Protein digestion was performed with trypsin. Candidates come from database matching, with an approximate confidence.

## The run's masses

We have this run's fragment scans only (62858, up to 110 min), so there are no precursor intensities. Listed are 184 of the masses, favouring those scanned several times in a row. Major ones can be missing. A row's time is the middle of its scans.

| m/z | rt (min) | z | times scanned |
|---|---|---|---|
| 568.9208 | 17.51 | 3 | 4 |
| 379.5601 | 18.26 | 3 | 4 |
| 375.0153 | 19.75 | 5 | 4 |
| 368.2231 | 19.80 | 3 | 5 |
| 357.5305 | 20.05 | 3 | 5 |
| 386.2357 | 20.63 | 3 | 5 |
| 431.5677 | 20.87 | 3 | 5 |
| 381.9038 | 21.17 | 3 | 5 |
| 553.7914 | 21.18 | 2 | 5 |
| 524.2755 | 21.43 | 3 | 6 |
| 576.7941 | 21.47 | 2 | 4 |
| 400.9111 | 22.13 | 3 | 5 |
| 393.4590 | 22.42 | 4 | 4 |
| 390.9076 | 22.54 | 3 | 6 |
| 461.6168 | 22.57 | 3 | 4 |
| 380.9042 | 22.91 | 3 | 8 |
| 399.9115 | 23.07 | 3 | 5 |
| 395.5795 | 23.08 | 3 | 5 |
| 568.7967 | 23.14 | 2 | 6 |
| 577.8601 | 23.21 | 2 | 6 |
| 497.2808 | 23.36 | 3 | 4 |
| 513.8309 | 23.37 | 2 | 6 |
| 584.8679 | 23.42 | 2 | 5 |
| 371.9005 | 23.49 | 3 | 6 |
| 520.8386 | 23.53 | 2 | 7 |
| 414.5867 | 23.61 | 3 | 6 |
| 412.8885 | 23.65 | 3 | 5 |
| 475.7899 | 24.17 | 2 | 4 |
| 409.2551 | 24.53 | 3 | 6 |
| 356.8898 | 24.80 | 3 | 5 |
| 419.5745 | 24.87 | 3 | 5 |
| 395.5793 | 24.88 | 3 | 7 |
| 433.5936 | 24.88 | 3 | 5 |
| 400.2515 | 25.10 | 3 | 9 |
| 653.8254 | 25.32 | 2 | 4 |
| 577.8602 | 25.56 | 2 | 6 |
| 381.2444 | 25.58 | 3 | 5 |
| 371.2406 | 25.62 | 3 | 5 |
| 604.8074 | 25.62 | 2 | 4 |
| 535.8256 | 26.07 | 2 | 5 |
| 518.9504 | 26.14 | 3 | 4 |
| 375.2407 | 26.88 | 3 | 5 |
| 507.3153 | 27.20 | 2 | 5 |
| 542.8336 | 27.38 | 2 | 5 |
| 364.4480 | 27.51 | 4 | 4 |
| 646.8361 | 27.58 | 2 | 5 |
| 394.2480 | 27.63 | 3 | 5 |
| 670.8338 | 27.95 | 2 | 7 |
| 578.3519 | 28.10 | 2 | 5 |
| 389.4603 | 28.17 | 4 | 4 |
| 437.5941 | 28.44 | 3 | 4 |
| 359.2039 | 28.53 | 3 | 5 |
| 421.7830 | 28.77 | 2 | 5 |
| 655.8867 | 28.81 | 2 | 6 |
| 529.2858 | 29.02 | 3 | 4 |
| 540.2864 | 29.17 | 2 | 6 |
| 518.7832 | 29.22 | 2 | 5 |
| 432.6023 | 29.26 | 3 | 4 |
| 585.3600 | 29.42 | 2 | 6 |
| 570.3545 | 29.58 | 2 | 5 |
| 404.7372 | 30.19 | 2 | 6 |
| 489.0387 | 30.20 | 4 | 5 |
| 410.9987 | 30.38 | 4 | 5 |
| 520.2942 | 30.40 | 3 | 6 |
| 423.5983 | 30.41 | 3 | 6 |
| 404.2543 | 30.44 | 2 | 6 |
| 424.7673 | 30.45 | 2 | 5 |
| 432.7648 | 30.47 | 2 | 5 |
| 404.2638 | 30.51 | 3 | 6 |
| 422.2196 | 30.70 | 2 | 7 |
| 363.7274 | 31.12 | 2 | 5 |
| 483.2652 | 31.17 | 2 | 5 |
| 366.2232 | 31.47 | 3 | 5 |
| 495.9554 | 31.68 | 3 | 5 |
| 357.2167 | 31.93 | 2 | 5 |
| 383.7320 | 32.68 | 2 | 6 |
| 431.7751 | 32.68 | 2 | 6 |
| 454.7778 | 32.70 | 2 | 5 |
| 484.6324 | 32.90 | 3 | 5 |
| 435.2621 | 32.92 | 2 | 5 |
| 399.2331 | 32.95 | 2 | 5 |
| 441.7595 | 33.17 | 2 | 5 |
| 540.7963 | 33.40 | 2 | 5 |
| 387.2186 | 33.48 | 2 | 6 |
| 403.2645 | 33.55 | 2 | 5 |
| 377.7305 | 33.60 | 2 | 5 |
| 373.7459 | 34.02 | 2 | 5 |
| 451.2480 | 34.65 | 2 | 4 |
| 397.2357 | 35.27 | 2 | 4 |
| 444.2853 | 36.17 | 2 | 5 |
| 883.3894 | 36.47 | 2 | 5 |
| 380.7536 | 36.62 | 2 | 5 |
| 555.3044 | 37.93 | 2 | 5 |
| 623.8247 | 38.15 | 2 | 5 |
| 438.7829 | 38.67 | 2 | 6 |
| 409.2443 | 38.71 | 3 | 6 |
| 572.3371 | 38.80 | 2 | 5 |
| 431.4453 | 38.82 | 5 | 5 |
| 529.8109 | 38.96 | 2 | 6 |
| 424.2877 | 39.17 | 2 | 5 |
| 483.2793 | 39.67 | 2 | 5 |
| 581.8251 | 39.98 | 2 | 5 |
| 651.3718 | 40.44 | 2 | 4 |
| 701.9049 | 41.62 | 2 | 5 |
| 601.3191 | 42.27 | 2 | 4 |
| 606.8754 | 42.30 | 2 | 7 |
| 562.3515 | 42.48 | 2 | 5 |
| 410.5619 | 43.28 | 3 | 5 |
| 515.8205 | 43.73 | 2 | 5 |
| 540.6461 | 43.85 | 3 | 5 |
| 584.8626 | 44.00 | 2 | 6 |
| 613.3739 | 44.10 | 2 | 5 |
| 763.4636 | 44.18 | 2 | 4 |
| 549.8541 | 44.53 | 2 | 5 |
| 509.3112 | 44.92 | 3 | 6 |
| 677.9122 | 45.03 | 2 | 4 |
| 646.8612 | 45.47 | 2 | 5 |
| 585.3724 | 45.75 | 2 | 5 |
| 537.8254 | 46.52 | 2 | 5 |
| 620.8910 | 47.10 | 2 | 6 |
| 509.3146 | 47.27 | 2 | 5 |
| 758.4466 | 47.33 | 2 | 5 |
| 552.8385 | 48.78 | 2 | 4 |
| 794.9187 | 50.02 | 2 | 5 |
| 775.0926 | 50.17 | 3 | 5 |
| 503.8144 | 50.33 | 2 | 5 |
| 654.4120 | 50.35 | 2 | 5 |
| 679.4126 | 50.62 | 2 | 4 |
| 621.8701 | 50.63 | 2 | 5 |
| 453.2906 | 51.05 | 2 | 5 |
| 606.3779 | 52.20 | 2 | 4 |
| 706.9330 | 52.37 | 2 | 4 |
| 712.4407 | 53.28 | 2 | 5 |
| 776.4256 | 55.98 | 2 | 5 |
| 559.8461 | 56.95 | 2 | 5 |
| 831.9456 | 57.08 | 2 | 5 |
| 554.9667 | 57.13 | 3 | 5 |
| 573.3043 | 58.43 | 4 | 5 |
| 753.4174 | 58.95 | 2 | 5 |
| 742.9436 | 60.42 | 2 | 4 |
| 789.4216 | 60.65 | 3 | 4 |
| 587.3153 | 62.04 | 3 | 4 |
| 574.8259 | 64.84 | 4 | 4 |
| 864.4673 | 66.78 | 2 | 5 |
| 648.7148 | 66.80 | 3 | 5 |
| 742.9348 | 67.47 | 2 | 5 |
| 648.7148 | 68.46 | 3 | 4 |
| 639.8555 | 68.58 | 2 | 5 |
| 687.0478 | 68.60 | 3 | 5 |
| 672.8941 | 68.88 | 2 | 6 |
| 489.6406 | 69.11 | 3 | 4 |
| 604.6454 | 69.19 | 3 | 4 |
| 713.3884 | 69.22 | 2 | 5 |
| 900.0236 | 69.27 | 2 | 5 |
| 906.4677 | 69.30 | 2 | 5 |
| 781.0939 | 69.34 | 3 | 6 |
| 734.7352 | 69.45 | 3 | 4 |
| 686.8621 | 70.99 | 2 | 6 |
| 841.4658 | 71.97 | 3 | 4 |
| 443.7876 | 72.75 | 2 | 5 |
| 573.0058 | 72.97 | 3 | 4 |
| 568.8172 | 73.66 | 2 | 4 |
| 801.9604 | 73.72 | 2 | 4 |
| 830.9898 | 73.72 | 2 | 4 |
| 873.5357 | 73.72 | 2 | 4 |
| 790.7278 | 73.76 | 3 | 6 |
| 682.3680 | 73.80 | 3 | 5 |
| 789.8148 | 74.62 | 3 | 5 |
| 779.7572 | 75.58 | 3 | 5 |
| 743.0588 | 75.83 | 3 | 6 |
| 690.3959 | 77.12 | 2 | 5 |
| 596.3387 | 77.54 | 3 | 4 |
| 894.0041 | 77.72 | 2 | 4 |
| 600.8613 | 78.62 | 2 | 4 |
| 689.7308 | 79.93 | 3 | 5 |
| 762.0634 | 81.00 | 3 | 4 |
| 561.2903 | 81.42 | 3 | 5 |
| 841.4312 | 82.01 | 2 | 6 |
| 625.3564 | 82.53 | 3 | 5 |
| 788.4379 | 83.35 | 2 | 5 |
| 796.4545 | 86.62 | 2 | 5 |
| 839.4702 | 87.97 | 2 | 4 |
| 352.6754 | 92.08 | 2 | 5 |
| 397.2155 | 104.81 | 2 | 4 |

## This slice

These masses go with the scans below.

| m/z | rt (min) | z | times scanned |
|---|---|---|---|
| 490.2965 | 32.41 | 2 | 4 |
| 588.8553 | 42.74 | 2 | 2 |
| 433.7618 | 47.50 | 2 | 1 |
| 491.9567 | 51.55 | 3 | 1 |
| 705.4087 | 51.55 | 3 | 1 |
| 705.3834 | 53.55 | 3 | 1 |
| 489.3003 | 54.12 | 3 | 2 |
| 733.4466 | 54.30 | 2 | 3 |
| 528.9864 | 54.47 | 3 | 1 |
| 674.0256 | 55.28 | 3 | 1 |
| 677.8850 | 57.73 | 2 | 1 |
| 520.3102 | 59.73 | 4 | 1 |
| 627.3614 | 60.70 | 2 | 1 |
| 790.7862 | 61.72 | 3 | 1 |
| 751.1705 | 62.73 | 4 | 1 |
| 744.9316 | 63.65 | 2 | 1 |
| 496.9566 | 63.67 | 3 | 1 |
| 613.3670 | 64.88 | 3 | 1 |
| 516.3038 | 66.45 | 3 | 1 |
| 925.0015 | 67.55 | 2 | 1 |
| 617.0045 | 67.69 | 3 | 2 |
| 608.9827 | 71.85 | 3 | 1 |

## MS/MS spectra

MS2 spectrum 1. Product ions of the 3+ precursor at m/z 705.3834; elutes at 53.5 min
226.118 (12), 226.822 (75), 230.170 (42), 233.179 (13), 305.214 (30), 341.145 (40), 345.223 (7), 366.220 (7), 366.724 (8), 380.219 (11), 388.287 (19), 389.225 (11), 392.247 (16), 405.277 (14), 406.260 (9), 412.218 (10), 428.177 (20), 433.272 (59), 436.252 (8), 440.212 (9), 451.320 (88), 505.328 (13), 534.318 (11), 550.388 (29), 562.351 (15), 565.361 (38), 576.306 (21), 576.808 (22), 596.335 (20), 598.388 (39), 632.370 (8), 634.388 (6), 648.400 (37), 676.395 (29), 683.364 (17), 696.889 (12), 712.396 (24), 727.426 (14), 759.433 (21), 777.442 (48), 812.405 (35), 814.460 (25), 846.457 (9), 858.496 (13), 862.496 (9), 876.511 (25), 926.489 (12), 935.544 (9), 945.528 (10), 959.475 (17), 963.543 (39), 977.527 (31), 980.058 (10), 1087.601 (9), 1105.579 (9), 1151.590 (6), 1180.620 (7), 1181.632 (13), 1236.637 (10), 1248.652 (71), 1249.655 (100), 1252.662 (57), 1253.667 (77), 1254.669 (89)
Best hit: [TMTpro]-SIGNTVSPQDVM[Oxidation]NK[TMTpro] - secure
Fragment annotation:
451.320 → y1
777.442 → b5
341.145 → internal-PQD
963.543 → b7
565.361 → y2
648.400 → a4
305.214 → tag ion
676.395 → b4
876.511 → b6
712.396 → y3
576.808 → y7^2+ M+1
576.306 → y7^2+
759.433 → b5-H2O
428.177 → internal-SPQD
392.247 → b1
562.351 → b3
858.496 → b6-H2O
505.328 → b2
926.489 → y5
945.528 → b7-H2O
412.218 → internal-VSPQ
935.544 → a7
440.212 → internal-PQDV
1087.601 → y7-CH4SO
862.496 → y5-CH4SO

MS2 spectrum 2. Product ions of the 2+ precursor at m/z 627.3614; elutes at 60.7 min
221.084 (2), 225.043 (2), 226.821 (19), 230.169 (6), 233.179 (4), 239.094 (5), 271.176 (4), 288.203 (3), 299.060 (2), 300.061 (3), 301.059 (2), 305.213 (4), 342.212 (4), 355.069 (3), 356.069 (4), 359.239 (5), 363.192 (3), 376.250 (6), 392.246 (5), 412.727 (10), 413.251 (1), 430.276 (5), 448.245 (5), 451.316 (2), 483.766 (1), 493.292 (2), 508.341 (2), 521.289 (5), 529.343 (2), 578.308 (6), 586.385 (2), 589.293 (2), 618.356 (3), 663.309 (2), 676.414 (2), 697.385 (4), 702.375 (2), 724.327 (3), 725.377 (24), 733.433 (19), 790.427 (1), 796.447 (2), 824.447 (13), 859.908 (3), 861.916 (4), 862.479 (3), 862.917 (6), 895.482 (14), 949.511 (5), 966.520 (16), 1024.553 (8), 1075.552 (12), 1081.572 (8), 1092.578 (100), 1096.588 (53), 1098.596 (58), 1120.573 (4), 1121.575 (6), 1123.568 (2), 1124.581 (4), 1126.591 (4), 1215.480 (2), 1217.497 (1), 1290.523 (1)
Best hit: [TMTpro]-SEGFVAAIR - secure
Fragment annotation:
725.377 → b4
733.433 → y7
966.520 → b7
895.482 → b6
824.447 → b5
578.308 → b3
521.289 → b2
359.239 → y3
392.246 → b1
430.276 → y4
342.212 → y3-NH3
271.176 → y2-NH3
305.213 → tag ion
697.385 → a4
618.356 → prec-H2O^2+
862.479 → y8
288.203 → y2
529.343 → y5
796.447 → a5
493.292 → a2
676.414 → y6
413.251 → y4-NH3

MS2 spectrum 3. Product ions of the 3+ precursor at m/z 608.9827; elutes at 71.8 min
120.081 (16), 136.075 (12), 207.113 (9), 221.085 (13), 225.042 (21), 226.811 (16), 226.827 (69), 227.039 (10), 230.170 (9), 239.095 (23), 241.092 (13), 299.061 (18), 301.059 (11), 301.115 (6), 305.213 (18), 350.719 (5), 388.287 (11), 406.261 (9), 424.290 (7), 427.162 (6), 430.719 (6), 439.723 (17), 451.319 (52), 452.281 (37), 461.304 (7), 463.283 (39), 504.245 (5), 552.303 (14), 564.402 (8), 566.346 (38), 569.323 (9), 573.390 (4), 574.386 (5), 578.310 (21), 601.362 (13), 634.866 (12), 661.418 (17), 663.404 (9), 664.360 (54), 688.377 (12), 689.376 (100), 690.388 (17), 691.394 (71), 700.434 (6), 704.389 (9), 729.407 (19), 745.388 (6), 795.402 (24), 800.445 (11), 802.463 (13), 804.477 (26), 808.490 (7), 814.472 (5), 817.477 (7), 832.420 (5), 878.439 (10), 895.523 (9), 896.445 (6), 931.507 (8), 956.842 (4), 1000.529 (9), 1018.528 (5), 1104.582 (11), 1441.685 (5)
Best hit: [TMTpro]-FPDMTEAYDK[TMTpro] - secure
Fragment annotation:
664.360 → b3
451.319 → y1
566.346 → y2
452.281 → b1
795.402 → b4
729.407 → y3
305.213 → tag ion
120.081 → imm. F
136.075 → imm. Y
800.445 → y4
878.439 → b5-H2O
424.290 → a1
896.445 → b5

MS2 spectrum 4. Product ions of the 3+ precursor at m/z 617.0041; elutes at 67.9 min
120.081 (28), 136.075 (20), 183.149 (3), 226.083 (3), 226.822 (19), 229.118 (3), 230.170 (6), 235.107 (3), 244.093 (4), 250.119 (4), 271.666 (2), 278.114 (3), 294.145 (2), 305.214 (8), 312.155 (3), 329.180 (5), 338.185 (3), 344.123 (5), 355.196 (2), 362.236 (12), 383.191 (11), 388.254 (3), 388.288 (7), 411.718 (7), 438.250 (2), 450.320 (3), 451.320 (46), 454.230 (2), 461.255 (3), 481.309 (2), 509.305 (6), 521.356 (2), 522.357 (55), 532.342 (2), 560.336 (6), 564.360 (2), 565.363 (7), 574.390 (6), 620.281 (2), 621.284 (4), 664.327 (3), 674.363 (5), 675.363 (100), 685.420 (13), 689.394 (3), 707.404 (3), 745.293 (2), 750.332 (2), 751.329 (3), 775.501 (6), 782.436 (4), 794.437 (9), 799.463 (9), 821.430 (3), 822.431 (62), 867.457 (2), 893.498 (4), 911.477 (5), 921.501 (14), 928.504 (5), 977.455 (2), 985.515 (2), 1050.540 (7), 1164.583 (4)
Best hit: [TMTpro]-GPTDFVENYAK[TMTpro] - secure
Fragment annotation:
675.363 → b4
822.431 → b5
522.357 → y2
451.320 → y1
120.081 → imm. F
136.075 → imm. Y
921.501 → b6
685.420 → y3
362.236 → b1
799.463 → y4
794.437 → a5
305.214 → tag ion
1050.540 → b7
560.336 → b3
911.477 → y5-NH3
928.504 → y5
244.093 → internal-EN
782.436 → y4-NH3
250.119 → internal-NY-CO
1164.583 → b8
229.118 → internal-VE
226.083 → internal-EN-H2O
235.107 → internal-YA
278.114 → internal-NY
532.342 → a3

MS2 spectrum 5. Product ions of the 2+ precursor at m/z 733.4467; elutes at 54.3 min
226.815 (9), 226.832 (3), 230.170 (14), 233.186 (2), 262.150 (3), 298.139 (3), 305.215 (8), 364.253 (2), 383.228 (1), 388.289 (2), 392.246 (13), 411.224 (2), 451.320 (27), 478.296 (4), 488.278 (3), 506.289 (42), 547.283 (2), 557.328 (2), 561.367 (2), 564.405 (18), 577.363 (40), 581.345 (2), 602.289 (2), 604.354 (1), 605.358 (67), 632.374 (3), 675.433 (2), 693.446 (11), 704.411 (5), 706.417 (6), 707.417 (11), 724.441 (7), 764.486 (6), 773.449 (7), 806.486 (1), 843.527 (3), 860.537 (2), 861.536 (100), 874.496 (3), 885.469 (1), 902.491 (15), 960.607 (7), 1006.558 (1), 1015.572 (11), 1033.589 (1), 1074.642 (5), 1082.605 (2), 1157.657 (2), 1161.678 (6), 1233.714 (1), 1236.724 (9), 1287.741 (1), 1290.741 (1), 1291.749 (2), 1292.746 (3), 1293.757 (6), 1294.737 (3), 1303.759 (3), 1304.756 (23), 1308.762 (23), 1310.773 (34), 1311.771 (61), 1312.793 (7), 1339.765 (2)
Best hit: [TMTpro]-SNVPAELK[TMTpro] - secure
Fragment annotation:
861.536 → y5
605.358 → b3
506.289 → b2
577.363 → a3
451.320 → y1
564.405 → y2
902.491 → b6
392.246 → b1
693.446 → y3
1015.572 → b7
305.215 → tag ion
724.441 → prec-H2O^2+
773.449 → b5
960.607 → y6
764.486 → y4
1074.642 → y7
478.296 → a2
488.278 → b2-H2O
874.496 → a6
298.139 → internal-PAE
843.527 → y5-H2O
411.224 → internal-PAEL
364.253 → a1
675.433 → y3-H2O
885.469 → b6-NH3

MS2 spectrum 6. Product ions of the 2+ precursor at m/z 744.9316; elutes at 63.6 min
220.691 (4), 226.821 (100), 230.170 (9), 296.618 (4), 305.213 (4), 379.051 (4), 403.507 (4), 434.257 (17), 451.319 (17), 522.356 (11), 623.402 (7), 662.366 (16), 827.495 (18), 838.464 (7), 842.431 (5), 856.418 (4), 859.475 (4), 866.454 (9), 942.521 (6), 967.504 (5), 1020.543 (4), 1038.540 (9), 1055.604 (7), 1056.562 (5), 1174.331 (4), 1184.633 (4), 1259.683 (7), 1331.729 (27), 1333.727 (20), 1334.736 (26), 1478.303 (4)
Best hit: [TMTpro]-ELDGFTAK[TMTpro] - secure
Fragment annotation:
827.495 → y5
434.257 → b1
451.319 → y1
662.366 → b3
522.356 → y2
1038.540 → b7
866.454 → b5
623.402 → y3
1055.604 → y7
838.464 → a5
942.521 → y6
967.504 → b6
305.213 → tag ion

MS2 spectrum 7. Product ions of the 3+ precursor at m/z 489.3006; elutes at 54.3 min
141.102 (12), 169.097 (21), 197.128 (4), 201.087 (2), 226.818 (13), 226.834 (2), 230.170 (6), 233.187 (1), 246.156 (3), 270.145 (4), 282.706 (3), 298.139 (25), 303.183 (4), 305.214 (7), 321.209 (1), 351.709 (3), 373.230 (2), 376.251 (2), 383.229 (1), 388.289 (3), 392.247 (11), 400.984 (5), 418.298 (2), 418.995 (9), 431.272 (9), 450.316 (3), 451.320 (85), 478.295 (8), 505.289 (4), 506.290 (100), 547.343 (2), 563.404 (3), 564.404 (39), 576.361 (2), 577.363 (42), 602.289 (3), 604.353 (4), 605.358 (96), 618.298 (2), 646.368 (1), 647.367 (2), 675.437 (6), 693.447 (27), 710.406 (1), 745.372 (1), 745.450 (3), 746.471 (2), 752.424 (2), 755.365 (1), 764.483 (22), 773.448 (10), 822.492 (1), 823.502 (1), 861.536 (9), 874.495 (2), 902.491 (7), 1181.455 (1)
Same neutral mass as scan 5, at another charge and at about the same time. Shared peaks include scan 5's b3, b5, b6, y1, y2, y3, y4 and y5.
Best hit: [TMTpro]-SNVPAELK[TMTpro] - secure
Fragment annotation:
506.290 → b2
605.358 → b3
451.320 → y1
577.363 → a3
564.404 → y2
693.447 → y3
298.139 → internal-PAE
764.483 → y4
169.097 → internal-PA
141.102 → internal-PA-CO
392.247 → b1
773.448 → b5
861.536 → y5
431.272 → y5^2+
478.295 → a2
902.491 → b6
305.214 → tag ion
675.437 → y3-H2O
197.128 → internal-VP
745.450 → a5
282.706 → y2^2+
201.087 → internal-AE
746.471 → y4-H2O
874.495 → a6

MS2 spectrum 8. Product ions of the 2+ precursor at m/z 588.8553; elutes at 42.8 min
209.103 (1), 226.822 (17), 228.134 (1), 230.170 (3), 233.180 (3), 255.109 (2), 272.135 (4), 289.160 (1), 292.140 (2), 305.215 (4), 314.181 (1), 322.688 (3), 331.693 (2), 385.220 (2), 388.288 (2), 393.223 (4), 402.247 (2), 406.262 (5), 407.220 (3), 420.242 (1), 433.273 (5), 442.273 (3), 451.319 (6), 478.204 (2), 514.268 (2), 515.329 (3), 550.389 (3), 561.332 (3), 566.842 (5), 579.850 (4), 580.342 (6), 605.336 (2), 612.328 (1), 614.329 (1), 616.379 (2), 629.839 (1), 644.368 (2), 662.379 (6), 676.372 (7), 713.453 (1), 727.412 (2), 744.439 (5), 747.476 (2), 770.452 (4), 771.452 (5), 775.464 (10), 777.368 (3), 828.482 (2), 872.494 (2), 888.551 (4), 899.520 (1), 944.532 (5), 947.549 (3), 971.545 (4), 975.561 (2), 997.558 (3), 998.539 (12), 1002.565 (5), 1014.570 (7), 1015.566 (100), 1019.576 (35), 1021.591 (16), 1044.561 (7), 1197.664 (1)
Best hit: [TMTpro]-QQTLLNR - secure
Fragment annotation:
775.464 → b4
580.342 → prec-NH3^2+
662.379 → b3
433.273 → b1
744.439 → y6
272.135 → y2-NH3
888.551 → b5
579.850 → prec-H2O^2+
305.215 → tag ion
561.332 → b2
515.329 → y4
385.220 → y3-NH3
402.247 → y3
644.368 → b3-H2O
616.379 → y5
727.412 → y6-NH3
289.160 → y2

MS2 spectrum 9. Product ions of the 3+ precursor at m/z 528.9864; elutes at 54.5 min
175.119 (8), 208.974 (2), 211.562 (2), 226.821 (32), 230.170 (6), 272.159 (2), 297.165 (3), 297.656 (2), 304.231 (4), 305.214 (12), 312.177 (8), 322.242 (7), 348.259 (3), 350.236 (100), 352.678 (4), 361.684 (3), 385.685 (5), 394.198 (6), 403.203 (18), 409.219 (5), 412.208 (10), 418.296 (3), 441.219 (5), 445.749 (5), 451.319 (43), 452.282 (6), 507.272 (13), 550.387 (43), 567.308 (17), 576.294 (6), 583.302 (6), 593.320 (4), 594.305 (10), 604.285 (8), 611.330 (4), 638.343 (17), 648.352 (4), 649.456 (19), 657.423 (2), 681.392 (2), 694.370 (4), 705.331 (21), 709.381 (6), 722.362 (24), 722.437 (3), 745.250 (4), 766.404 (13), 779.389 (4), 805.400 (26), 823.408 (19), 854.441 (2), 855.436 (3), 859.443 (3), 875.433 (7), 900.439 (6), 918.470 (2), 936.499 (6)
Best hit: [TMTpro]-SDSQTLVVK[TMTpro] - secure
Fragment annotation:
451.319 → y1
550.387 → y2
805.400 → b5-H2O
722.362 → b4
705.331 → b4-NH3
649.456 → y3
823.408 → b5
507.272 → b2
305.214 → tag ion
594.305 → b3
936.499 → b6
576.294 → b3-H2O
694.370 → a4

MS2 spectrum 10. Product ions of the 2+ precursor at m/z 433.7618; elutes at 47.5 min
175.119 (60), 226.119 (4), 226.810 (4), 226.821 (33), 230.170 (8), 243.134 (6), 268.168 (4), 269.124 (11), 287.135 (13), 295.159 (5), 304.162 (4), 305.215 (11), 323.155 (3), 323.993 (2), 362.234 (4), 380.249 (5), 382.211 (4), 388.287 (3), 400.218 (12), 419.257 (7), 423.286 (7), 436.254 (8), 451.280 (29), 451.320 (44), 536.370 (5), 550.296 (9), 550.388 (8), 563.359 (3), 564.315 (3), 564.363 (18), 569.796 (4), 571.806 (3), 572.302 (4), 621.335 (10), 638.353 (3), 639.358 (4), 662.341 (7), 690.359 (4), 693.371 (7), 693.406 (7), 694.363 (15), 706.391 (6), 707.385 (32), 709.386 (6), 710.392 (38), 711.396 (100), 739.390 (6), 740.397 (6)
Best hit: no peptide assigned

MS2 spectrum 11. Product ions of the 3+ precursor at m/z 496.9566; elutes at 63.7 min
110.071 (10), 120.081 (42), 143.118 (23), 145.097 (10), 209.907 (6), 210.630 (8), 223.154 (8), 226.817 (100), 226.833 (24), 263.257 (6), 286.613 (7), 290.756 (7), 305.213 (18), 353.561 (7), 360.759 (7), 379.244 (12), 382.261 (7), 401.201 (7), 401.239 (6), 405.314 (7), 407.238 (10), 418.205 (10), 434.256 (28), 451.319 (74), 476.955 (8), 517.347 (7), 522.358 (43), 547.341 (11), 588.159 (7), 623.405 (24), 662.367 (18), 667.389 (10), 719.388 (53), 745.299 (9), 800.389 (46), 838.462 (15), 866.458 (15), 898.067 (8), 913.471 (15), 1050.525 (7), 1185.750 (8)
Same neutral mass as scan 6, at another charge and at about the same time. The peaks in common include that scan's b1, b3, b5, y1, y2 and y3.
Best hit: [TMTpro]-ELDGFTAK[TMTpro] - secure
Fragment annotation:
451.319 → y1
719.388 → b4
522.358 → y2
120.081 → imm. F
434.256 → b1
623.405 → y3
662.367 → b3
305.213 → tag ion
866.458 → b5
838.462 → a5
547.341 → b2

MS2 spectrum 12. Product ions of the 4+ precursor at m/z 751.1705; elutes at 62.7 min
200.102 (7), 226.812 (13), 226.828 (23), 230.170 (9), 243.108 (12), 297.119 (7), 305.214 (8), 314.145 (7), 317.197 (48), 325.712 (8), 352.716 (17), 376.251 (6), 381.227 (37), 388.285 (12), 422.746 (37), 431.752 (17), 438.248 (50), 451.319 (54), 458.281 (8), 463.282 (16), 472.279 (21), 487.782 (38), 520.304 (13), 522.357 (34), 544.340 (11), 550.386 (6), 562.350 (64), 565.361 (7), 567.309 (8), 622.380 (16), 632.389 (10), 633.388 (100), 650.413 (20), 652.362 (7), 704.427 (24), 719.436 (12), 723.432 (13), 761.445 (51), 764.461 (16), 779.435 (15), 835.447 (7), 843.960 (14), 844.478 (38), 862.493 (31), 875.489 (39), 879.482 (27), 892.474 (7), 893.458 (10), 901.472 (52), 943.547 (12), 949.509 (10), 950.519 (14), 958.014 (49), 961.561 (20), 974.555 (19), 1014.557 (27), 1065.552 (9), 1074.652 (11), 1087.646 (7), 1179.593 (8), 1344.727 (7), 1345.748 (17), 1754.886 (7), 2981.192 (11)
Best hit: [TMTpro]-ASVAQNVILN[Deamidated]ETK[TMTpro]DDATGNK[TMTpro] - secure
Fragment annotation:
633.388 → b4
562.350 → b3
451.319 → y1
901.472 → y11^2+
761.445 → b5
958.014 → y12^2+
875.489 → b6
1014.557 → y13^2+
974.555 → b7
463.282 → b2
622.380 → y3
779.435 → y9^2+
843.960 → y10^2+
723.432 → y4
243.108 → internal-QN
544.340 → b3-H2O
949.509 → y12-NH3^2+
305.214 → tag ion
892.474 → y6-NH3
565.361 → y2
200.102 → internal-AQ
1087.646 → b8
314.145 → internal-AQN
835.447 → y10-NH3^2+
376.251 → b1

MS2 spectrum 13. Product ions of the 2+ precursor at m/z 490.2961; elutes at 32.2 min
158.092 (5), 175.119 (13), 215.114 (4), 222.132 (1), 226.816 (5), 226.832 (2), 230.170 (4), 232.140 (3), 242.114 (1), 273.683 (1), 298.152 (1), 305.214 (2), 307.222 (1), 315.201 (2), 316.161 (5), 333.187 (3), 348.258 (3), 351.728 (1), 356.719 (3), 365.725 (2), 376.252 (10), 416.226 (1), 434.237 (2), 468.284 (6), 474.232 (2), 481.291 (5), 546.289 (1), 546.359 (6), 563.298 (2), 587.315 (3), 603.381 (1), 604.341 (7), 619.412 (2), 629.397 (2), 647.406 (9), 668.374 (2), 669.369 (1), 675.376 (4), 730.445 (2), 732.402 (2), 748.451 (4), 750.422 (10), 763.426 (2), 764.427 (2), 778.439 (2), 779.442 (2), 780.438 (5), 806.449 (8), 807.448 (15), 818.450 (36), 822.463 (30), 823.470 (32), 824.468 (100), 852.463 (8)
Best hit: [TMTpro]-AIGTTGR - secure
Fragment annotation:
175.119 → y1
376.252 → b1
647.406 → b4
604.341 → y6
546.359 → b3
316.161 → y3-NH3
481.291 → prec-H2O^2+
158.092 → y1-NH3
215.114 → y2-NH3
748.451 → b5
348.258 → a1
587.315 → y6-NH3
232.140 → y2
333.187 → y3
629.397 → b4-H2O
474.232 → y5-NH3
305.214 → tag ion
619.412 → a4
434.237 → y4
730.445 → b5-H2O
416.226 → y4-H2O

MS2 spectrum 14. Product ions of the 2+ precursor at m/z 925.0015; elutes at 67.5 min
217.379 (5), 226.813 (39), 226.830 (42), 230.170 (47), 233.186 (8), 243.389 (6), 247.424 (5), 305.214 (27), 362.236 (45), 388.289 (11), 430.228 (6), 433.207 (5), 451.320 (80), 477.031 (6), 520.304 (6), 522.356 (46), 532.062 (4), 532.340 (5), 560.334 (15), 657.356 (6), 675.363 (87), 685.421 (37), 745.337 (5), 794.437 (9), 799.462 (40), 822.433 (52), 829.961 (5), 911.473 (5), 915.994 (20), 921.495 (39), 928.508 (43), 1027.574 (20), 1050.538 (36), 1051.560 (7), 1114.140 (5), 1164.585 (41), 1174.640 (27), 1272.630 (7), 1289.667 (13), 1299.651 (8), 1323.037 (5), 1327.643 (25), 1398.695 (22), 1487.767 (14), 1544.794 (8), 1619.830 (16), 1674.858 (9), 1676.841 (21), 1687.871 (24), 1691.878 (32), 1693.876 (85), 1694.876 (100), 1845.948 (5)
The same neutral mass as scan 4, at another charge and at about the same time. The peaks in common include scan 4's b6, b7, b8, y1, y2, y3, y4 and y5.
Best hit: [TMTpro]-GPTDFVENYAK[TMTpro] - secure
Fragment annotation:
675.363 → b4
451.320 → y1
822.433 → b5
522.356 → y2
362.236 → b1
928.508 → y5
1164.585 → b8
799.462 → y4
921.495 → b6
685.421 → y3
1050.538 → b7
1174.640 → y7
305.214 → tag ion
1327.643 → b9
1398.695 → b10
1027.574 → y6
915.994 → prec-H2O^2+
560.334 → b3
1487.767 → y10
1289.667 → y8
794.437 → a5
1299.651 → a9
657.356 → b4-H2O
532.340 → a3
911.473 → y5-NH3

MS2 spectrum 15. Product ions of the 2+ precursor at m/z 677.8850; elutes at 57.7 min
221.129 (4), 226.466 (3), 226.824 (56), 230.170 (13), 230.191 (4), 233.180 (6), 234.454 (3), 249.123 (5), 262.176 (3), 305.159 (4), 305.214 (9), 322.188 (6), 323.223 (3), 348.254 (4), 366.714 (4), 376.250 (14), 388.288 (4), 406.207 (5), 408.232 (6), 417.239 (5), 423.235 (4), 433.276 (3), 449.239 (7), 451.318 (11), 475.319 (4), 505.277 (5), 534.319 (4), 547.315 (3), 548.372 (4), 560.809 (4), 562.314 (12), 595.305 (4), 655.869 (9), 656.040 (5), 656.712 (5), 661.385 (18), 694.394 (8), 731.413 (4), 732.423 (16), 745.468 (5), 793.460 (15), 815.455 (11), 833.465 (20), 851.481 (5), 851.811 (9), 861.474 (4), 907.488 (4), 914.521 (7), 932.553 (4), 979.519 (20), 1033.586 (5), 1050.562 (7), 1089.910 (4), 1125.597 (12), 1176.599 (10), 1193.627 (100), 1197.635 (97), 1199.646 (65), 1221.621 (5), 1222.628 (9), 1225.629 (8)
Best hit: [TMTpro]-AGEVATVTFR - secure
Fragment annotation:
979.519 → y9
833.465 → b6
661.385 → b4
732.423 → b5
793.460 → y7
376.250 → b1
562.314 → b3
815.455 → b6-H2O
305.214 → tag ion
694.394 → y6
449.239 → internal-TVTF
914.521 → b7-H2O
322.188 → y2
1033.586 → b8
406.207 → y3-NH3
505.277 → y4-NH3
305.159 → y2-NH3
534.319 → a3
423.235 → y3
932.553 → b7
348.254 → a1
433.276 → b2

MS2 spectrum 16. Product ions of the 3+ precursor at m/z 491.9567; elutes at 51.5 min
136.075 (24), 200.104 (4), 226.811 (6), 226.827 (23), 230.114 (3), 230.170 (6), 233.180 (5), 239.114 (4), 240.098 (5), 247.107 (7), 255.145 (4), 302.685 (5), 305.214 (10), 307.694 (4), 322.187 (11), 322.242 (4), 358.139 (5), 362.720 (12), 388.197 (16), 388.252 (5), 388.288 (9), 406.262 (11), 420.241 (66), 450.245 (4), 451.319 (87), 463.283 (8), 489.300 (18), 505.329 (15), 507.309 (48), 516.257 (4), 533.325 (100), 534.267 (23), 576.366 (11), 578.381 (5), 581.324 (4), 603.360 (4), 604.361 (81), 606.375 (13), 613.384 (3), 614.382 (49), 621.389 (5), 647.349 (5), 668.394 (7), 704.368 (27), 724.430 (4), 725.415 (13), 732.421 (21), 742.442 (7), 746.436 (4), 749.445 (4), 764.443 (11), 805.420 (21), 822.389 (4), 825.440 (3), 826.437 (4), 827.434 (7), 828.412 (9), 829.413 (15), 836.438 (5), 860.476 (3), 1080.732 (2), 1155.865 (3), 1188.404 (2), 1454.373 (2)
Best hit: [TMTpro]-DLAQQYK[TMTpro] - secure
Fragment annotation:
533.325 → b2
451.319 → y1
604.361 → b3
420.241 → b1
614.382 → y2
136.075 → imm. Y
732.421 → b4
505.329 → a2
725.415 → y3-NH3
576.366 → a3
305.214 → tag ion
742.442 → y3
307.694 → y2^2+
200.104 → internal-AQ
724.430 → y3-H2O
860.476 → b5

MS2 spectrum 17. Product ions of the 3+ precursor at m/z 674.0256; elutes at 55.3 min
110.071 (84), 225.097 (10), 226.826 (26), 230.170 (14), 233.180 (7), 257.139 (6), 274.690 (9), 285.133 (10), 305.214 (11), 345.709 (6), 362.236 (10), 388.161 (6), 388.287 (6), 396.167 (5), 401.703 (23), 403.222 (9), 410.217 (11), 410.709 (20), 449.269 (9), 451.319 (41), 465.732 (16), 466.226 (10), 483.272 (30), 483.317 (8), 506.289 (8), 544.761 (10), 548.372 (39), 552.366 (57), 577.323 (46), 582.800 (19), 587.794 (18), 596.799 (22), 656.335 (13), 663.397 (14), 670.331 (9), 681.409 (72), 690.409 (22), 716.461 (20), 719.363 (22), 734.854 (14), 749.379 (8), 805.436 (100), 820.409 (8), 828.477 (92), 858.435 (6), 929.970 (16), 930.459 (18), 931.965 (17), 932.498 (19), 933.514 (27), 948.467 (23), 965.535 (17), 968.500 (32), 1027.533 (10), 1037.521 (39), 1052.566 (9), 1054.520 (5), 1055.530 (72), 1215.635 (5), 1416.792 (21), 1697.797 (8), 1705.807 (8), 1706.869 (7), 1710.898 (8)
Best hit: [TMTpro]-GSQIDYSHFETK[TMTpro] - secure
Fragment annotation:
805.436 → b5
828.477 → y4
110.071 → imm. H
1055.530 → b7
681.409 → y3
552.366 → y2
577.323 → b3
451.319 → y1
1037.521 → b7-H2O
968.500 → b6
483.272 → y5^2+
690.409 → b4
596.799 → b8^2+
587.794 → b8-H2O^2+
965.535 → y5
663.397 → y3-H2O
734.854 → b10^2+
305.214 → tag ion
362.236 → b1
1027.533 → a7
225.097 → internal-SH
285.133 → internal-HF
1052.566 → y6
670.331 → b9^2+
449.269 → b2
257.139 → internal-HF-CO
388.161 → internal-YSH
1215.635 → y7

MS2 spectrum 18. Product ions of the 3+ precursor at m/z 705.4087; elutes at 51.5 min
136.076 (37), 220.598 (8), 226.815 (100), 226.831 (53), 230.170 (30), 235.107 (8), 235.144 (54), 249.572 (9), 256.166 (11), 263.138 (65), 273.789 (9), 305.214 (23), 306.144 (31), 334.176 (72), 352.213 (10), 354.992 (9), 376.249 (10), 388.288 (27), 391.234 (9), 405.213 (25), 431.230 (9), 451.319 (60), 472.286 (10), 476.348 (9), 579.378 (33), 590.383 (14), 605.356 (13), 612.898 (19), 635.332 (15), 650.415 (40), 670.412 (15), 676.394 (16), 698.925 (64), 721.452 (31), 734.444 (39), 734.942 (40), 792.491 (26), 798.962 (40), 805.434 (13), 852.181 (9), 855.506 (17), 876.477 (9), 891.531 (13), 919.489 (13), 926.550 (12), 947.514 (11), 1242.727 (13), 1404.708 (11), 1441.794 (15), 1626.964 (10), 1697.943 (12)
Best hit: VYAAIEAGDK[TMTpro]AAAQK[TMTpro] - secure
Fragment annotation:
334.176 → b3
263.138 → b2
698.925 → y8^2+
451.319 → y1
235.144 → a2
798.962 → y10^2+
734.942 → y9^2+ M+1
650.415 → y3
734.444 → y9^2+
136.076 → imm. Y
579.378 → y2
721.452 → y4
306.144 → internal-YAA
792.491 → y5
405.213 → b4
305.214 → tag ion
612.898 → y6^2+
855.506 → y11^2+
676.394 → internal-AGDK[TMTpro]
670.412 → y7^2+
605.356 → internal-GDK[TMTpro]
926.550 → y13^2+
256.166 → internal-AAI
235.107 → internal-YA

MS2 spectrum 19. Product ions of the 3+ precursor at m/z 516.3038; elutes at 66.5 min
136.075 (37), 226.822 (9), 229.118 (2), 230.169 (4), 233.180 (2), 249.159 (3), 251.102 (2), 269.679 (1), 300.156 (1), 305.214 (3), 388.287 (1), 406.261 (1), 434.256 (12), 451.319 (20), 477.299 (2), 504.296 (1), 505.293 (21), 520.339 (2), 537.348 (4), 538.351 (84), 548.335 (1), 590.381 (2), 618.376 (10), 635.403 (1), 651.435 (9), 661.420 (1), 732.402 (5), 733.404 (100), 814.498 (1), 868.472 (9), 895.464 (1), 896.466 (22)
Best hit: [TMTpro]-EALDYISK[TMTpro] - secure
Fragment annotation:
733.404 → b4
538.351 → y2
136.075 → imm. Y
896.466 → b5
505.293 → b2
451.319 → y1
434.256 → b1
618.376 → b3
868.472 → a5
651.435 → y3
305.214 → tag ion
477.299 → a2
520.339 → y2-H2O
229.118 → internal-LD
590.381 → a3
269.679 → y2^2+
300.156 → internal-ALD
814.498 → y4
406.261 → a1

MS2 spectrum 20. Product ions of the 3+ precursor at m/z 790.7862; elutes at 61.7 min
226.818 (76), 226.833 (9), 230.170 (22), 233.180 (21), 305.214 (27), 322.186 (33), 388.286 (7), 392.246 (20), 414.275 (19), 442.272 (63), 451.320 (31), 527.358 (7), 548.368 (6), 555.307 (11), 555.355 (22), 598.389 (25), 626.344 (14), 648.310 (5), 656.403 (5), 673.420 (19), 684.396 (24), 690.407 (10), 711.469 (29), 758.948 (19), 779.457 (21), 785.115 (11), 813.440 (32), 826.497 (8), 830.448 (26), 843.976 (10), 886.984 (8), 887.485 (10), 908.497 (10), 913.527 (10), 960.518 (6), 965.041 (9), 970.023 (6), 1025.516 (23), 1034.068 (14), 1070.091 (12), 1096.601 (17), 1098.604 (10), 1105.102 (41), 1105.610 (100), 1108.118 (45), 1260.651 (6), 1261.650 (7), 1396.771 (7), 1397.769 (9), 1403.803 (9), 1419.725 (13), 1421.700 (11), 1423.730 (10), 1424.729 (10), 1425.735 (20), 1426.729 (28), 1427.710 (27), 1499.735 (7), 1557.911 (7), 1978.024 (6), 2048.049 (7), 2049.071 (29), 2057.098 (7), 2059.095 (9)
Best hit: [TMTpro]-HIEEPDK[TMTpro]SDIFK[TMTpro] - secure
Fragment annotation:
442.272 → b1
813.440 → b4
451.320 → y1
711.469 → y3
305.214 → tag ion
830.448 → b9^2+
598.389 → y2
684.396 → b3
1025.516 → b6
555.355 → b2
779.457 → y8^2+
673.420 → y6^2+
414.275 → a1
785.115 → prec-NH3^3+
887.485 → b10^2+ M+1
908.497 → y10^2+
843.976 → y9^2+
913.527 → y5
965.041 → y11^2+
886.984 → b10^2+
826.497 → y4
527.358 → a2
1557.911 → y8
960.518 → b11^2+
656.403 → a3

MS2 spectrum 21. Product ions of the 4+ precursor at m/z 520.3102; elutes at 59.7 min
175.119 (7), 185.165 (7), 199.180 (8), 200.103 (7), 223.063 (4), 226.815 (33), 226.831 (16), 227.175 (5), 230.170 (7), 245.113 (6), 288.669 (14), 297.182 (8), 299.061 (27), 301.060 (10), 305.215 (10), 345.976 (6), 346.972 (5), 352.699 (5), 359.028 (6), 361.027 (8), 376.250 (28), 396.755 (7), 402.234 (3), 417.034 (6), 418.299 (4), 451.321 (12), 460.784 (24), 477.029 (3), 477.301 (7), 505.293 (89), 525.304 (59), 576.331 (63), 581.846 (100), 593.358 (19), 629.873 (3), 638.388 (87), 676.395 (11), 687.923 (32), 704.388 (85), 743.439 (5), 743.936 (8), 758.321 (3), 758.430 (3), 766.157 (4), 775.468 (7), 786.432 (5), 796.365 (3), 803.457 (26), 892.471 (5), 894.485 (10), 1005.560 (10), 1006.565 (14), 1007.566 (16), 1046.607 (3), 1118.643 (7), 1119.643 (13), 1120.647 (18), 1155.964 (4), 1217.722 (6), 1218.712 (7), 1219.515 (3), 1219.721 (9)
Best hit: [TMTpro]-AEAQVIIEQANK[TMTpro]R - secure
Fragment annotation:
581.846 → y7^2+
505.293 → b2
638.388 → y8^2+
704.388 → b4
576.331 → b3
525.304 → y6^2+
687.923 → y9^2+
376.250 → b1
803.457 → b5
460.784 → y5^2+
676.395 → a4
305.215 → tag ion
199.180 → internal-II-CO
743.936 → y10-NH3^2+ M+1
396.755 → y4^2+
175.119 → y1
477.301 → a2
775.468 → y4-NH3
200.103 → internal-AQ
786.432 → b5-NH3
743.439 → y10-NH3^2+
227.175 → internal-II
629.873 → y8-NH3^2+

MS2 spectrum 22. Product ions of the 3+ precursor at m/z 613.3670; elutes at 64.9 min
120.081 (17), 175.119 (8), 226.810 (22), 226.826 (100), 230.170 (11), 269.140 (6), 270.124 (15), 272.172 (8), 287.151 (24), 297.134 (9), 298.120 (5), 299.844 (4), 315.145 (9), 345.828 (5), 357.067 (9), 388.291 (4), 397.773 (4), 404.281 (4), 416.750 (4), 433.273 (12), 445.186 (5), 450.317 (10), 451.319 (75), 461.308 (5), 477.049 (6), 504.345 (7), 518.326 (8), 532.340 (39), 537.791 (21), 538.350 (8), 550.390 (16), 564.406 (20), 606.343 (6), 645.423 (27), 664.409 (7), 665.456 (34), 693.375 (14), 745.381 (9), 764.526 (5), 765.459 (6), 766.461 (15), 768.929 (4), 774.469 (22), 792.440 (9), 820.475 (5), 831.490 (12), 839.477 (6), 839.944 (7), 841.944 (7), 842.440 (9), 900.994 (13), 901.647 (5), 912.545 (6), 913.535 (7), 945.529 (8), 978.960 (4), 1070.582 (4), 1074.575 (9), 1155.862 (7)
Best hit: [TMTpro]-QVLEGNEVTLK[TMTpro] - secure
Fragment annotation:
451.319 → y1
532.340 → b2
665.456 → y3
645.423 → b3
774.469 → b4
564.406 → y2
433.273 → b1
831.490 → b5
1074.575 → b7
945.529 → b6
504.345 → a2
764.526 → y4

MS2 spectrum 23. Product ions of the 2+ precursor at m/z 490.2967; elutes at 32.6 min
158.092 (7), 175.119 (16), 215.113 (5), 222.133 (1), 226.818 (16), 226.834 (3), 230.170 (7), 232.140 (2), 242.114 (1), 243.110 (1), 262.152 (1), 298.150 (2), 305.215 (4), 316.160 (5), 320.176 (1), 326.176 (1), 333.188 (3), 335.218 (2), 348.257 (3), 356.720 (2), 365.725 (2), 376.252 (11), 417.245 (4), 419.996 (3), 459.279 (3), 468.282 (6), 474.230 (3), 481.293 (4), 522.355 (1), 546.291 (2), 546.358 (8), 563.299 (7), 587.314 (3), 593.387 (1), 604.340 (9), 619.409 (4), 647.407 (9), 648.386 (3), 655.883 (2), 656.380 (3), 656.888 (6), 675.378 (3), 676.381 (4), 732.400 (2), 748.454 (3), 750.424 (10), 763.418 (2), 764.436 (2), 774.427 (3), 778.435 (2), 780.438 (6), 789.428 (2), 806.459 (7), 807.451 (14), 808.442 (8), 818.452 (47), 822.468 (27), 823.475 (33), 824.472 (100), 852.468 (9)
Same precursor as scan 13 and at about the same time. The peaks in common include that scan's b1, b3, b4, b5, y1, y2, y3 and y6.
Best hit: [TMTpro]-AIGTTGR - probable
Fragment annotation:
175.119 → y1
376.252 → b1
604.340 → y6
647.407 → b4
546.358 → b3
158.092 → y1-NH3
316.160 → y3-NH3
215.113 → y2-NH3
481.293 → prec-H2O^2+
305.215 → tag ion
619.409 → a4
748.454 → b5
474.230 → y5-NH3
587.314 → y6-NH3
333.188 → y3
348.257 → a1
232.140 → y2

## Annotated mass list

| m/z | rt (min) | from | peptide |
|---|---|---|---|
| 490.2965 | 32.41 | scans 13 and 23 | [TMTpro]-AIGTTGR |
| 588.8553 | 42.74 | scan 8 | [TMTpro]-QQTLLNR |
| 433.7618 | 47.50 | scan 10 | unknown |
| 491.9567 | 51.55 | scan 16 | [TMTpro]-DLAQQYK[TMTpro] |
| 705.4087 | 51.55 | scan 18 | VYAAIEAGDK[TMTpro]AAAQK[TMTpro] |
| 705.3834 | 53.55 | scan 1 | [TMTpro]-SIGNTVSPQDVM[Oxidation]NK[TMTpro] |
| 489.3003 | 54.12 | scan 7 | [TMTpro]-SNVPAELK[TMTpro] |
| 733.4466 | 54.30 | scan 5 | [TMTpro]-SNVPAELK[TMTpro] |
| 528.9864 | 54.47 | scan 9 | [TMTpro]-SDSQTLVVK[TMTpro] |
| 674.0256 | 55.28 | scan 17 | [TMTpro]-GSQIDYSHFETK[TMTpro] |
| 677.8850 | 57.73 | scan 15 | [TMTpro]-AGEVATVTFR |
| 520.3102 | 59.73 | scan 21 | [TMTpro]-AEAQVIIEQANK[TMTpro]R |
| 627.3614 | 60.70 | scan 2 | [TMTpro]-SEGFVAAIR |
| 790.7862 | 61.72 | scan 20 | [TMTpro]-HIEEPDK[TMTpro]SDIFK[TMTpro] |
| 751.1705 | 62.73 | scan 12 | [TMTpro]-ASVAQNVILN[Deamidated]ETK[TMTpro]DDATGNK[TMTpro] |
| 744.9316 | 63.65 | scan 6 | [TMTpro]-ELDGFTAK[TMTpro] |
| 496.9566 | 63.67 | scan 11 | [TMTpro]-ELDGFTAK[TMTpro] |
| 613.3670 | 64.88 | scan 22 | [TMTpro]-QVLEGNEVTLK[TMTpro] |
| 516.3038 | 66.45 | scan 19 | [TMTpro]-EALDYISK[TMTpro] |
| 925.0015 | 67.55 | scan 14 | [TMTpro]-GPTDFVENYAK[TMTpro] |
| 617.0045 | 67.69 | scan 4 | [TMTpro]-GPTDFVENYAK[TMTpro] |
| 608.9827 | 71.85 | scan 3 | [TMTpro]-FPDMTEAYDK[TMTpro] |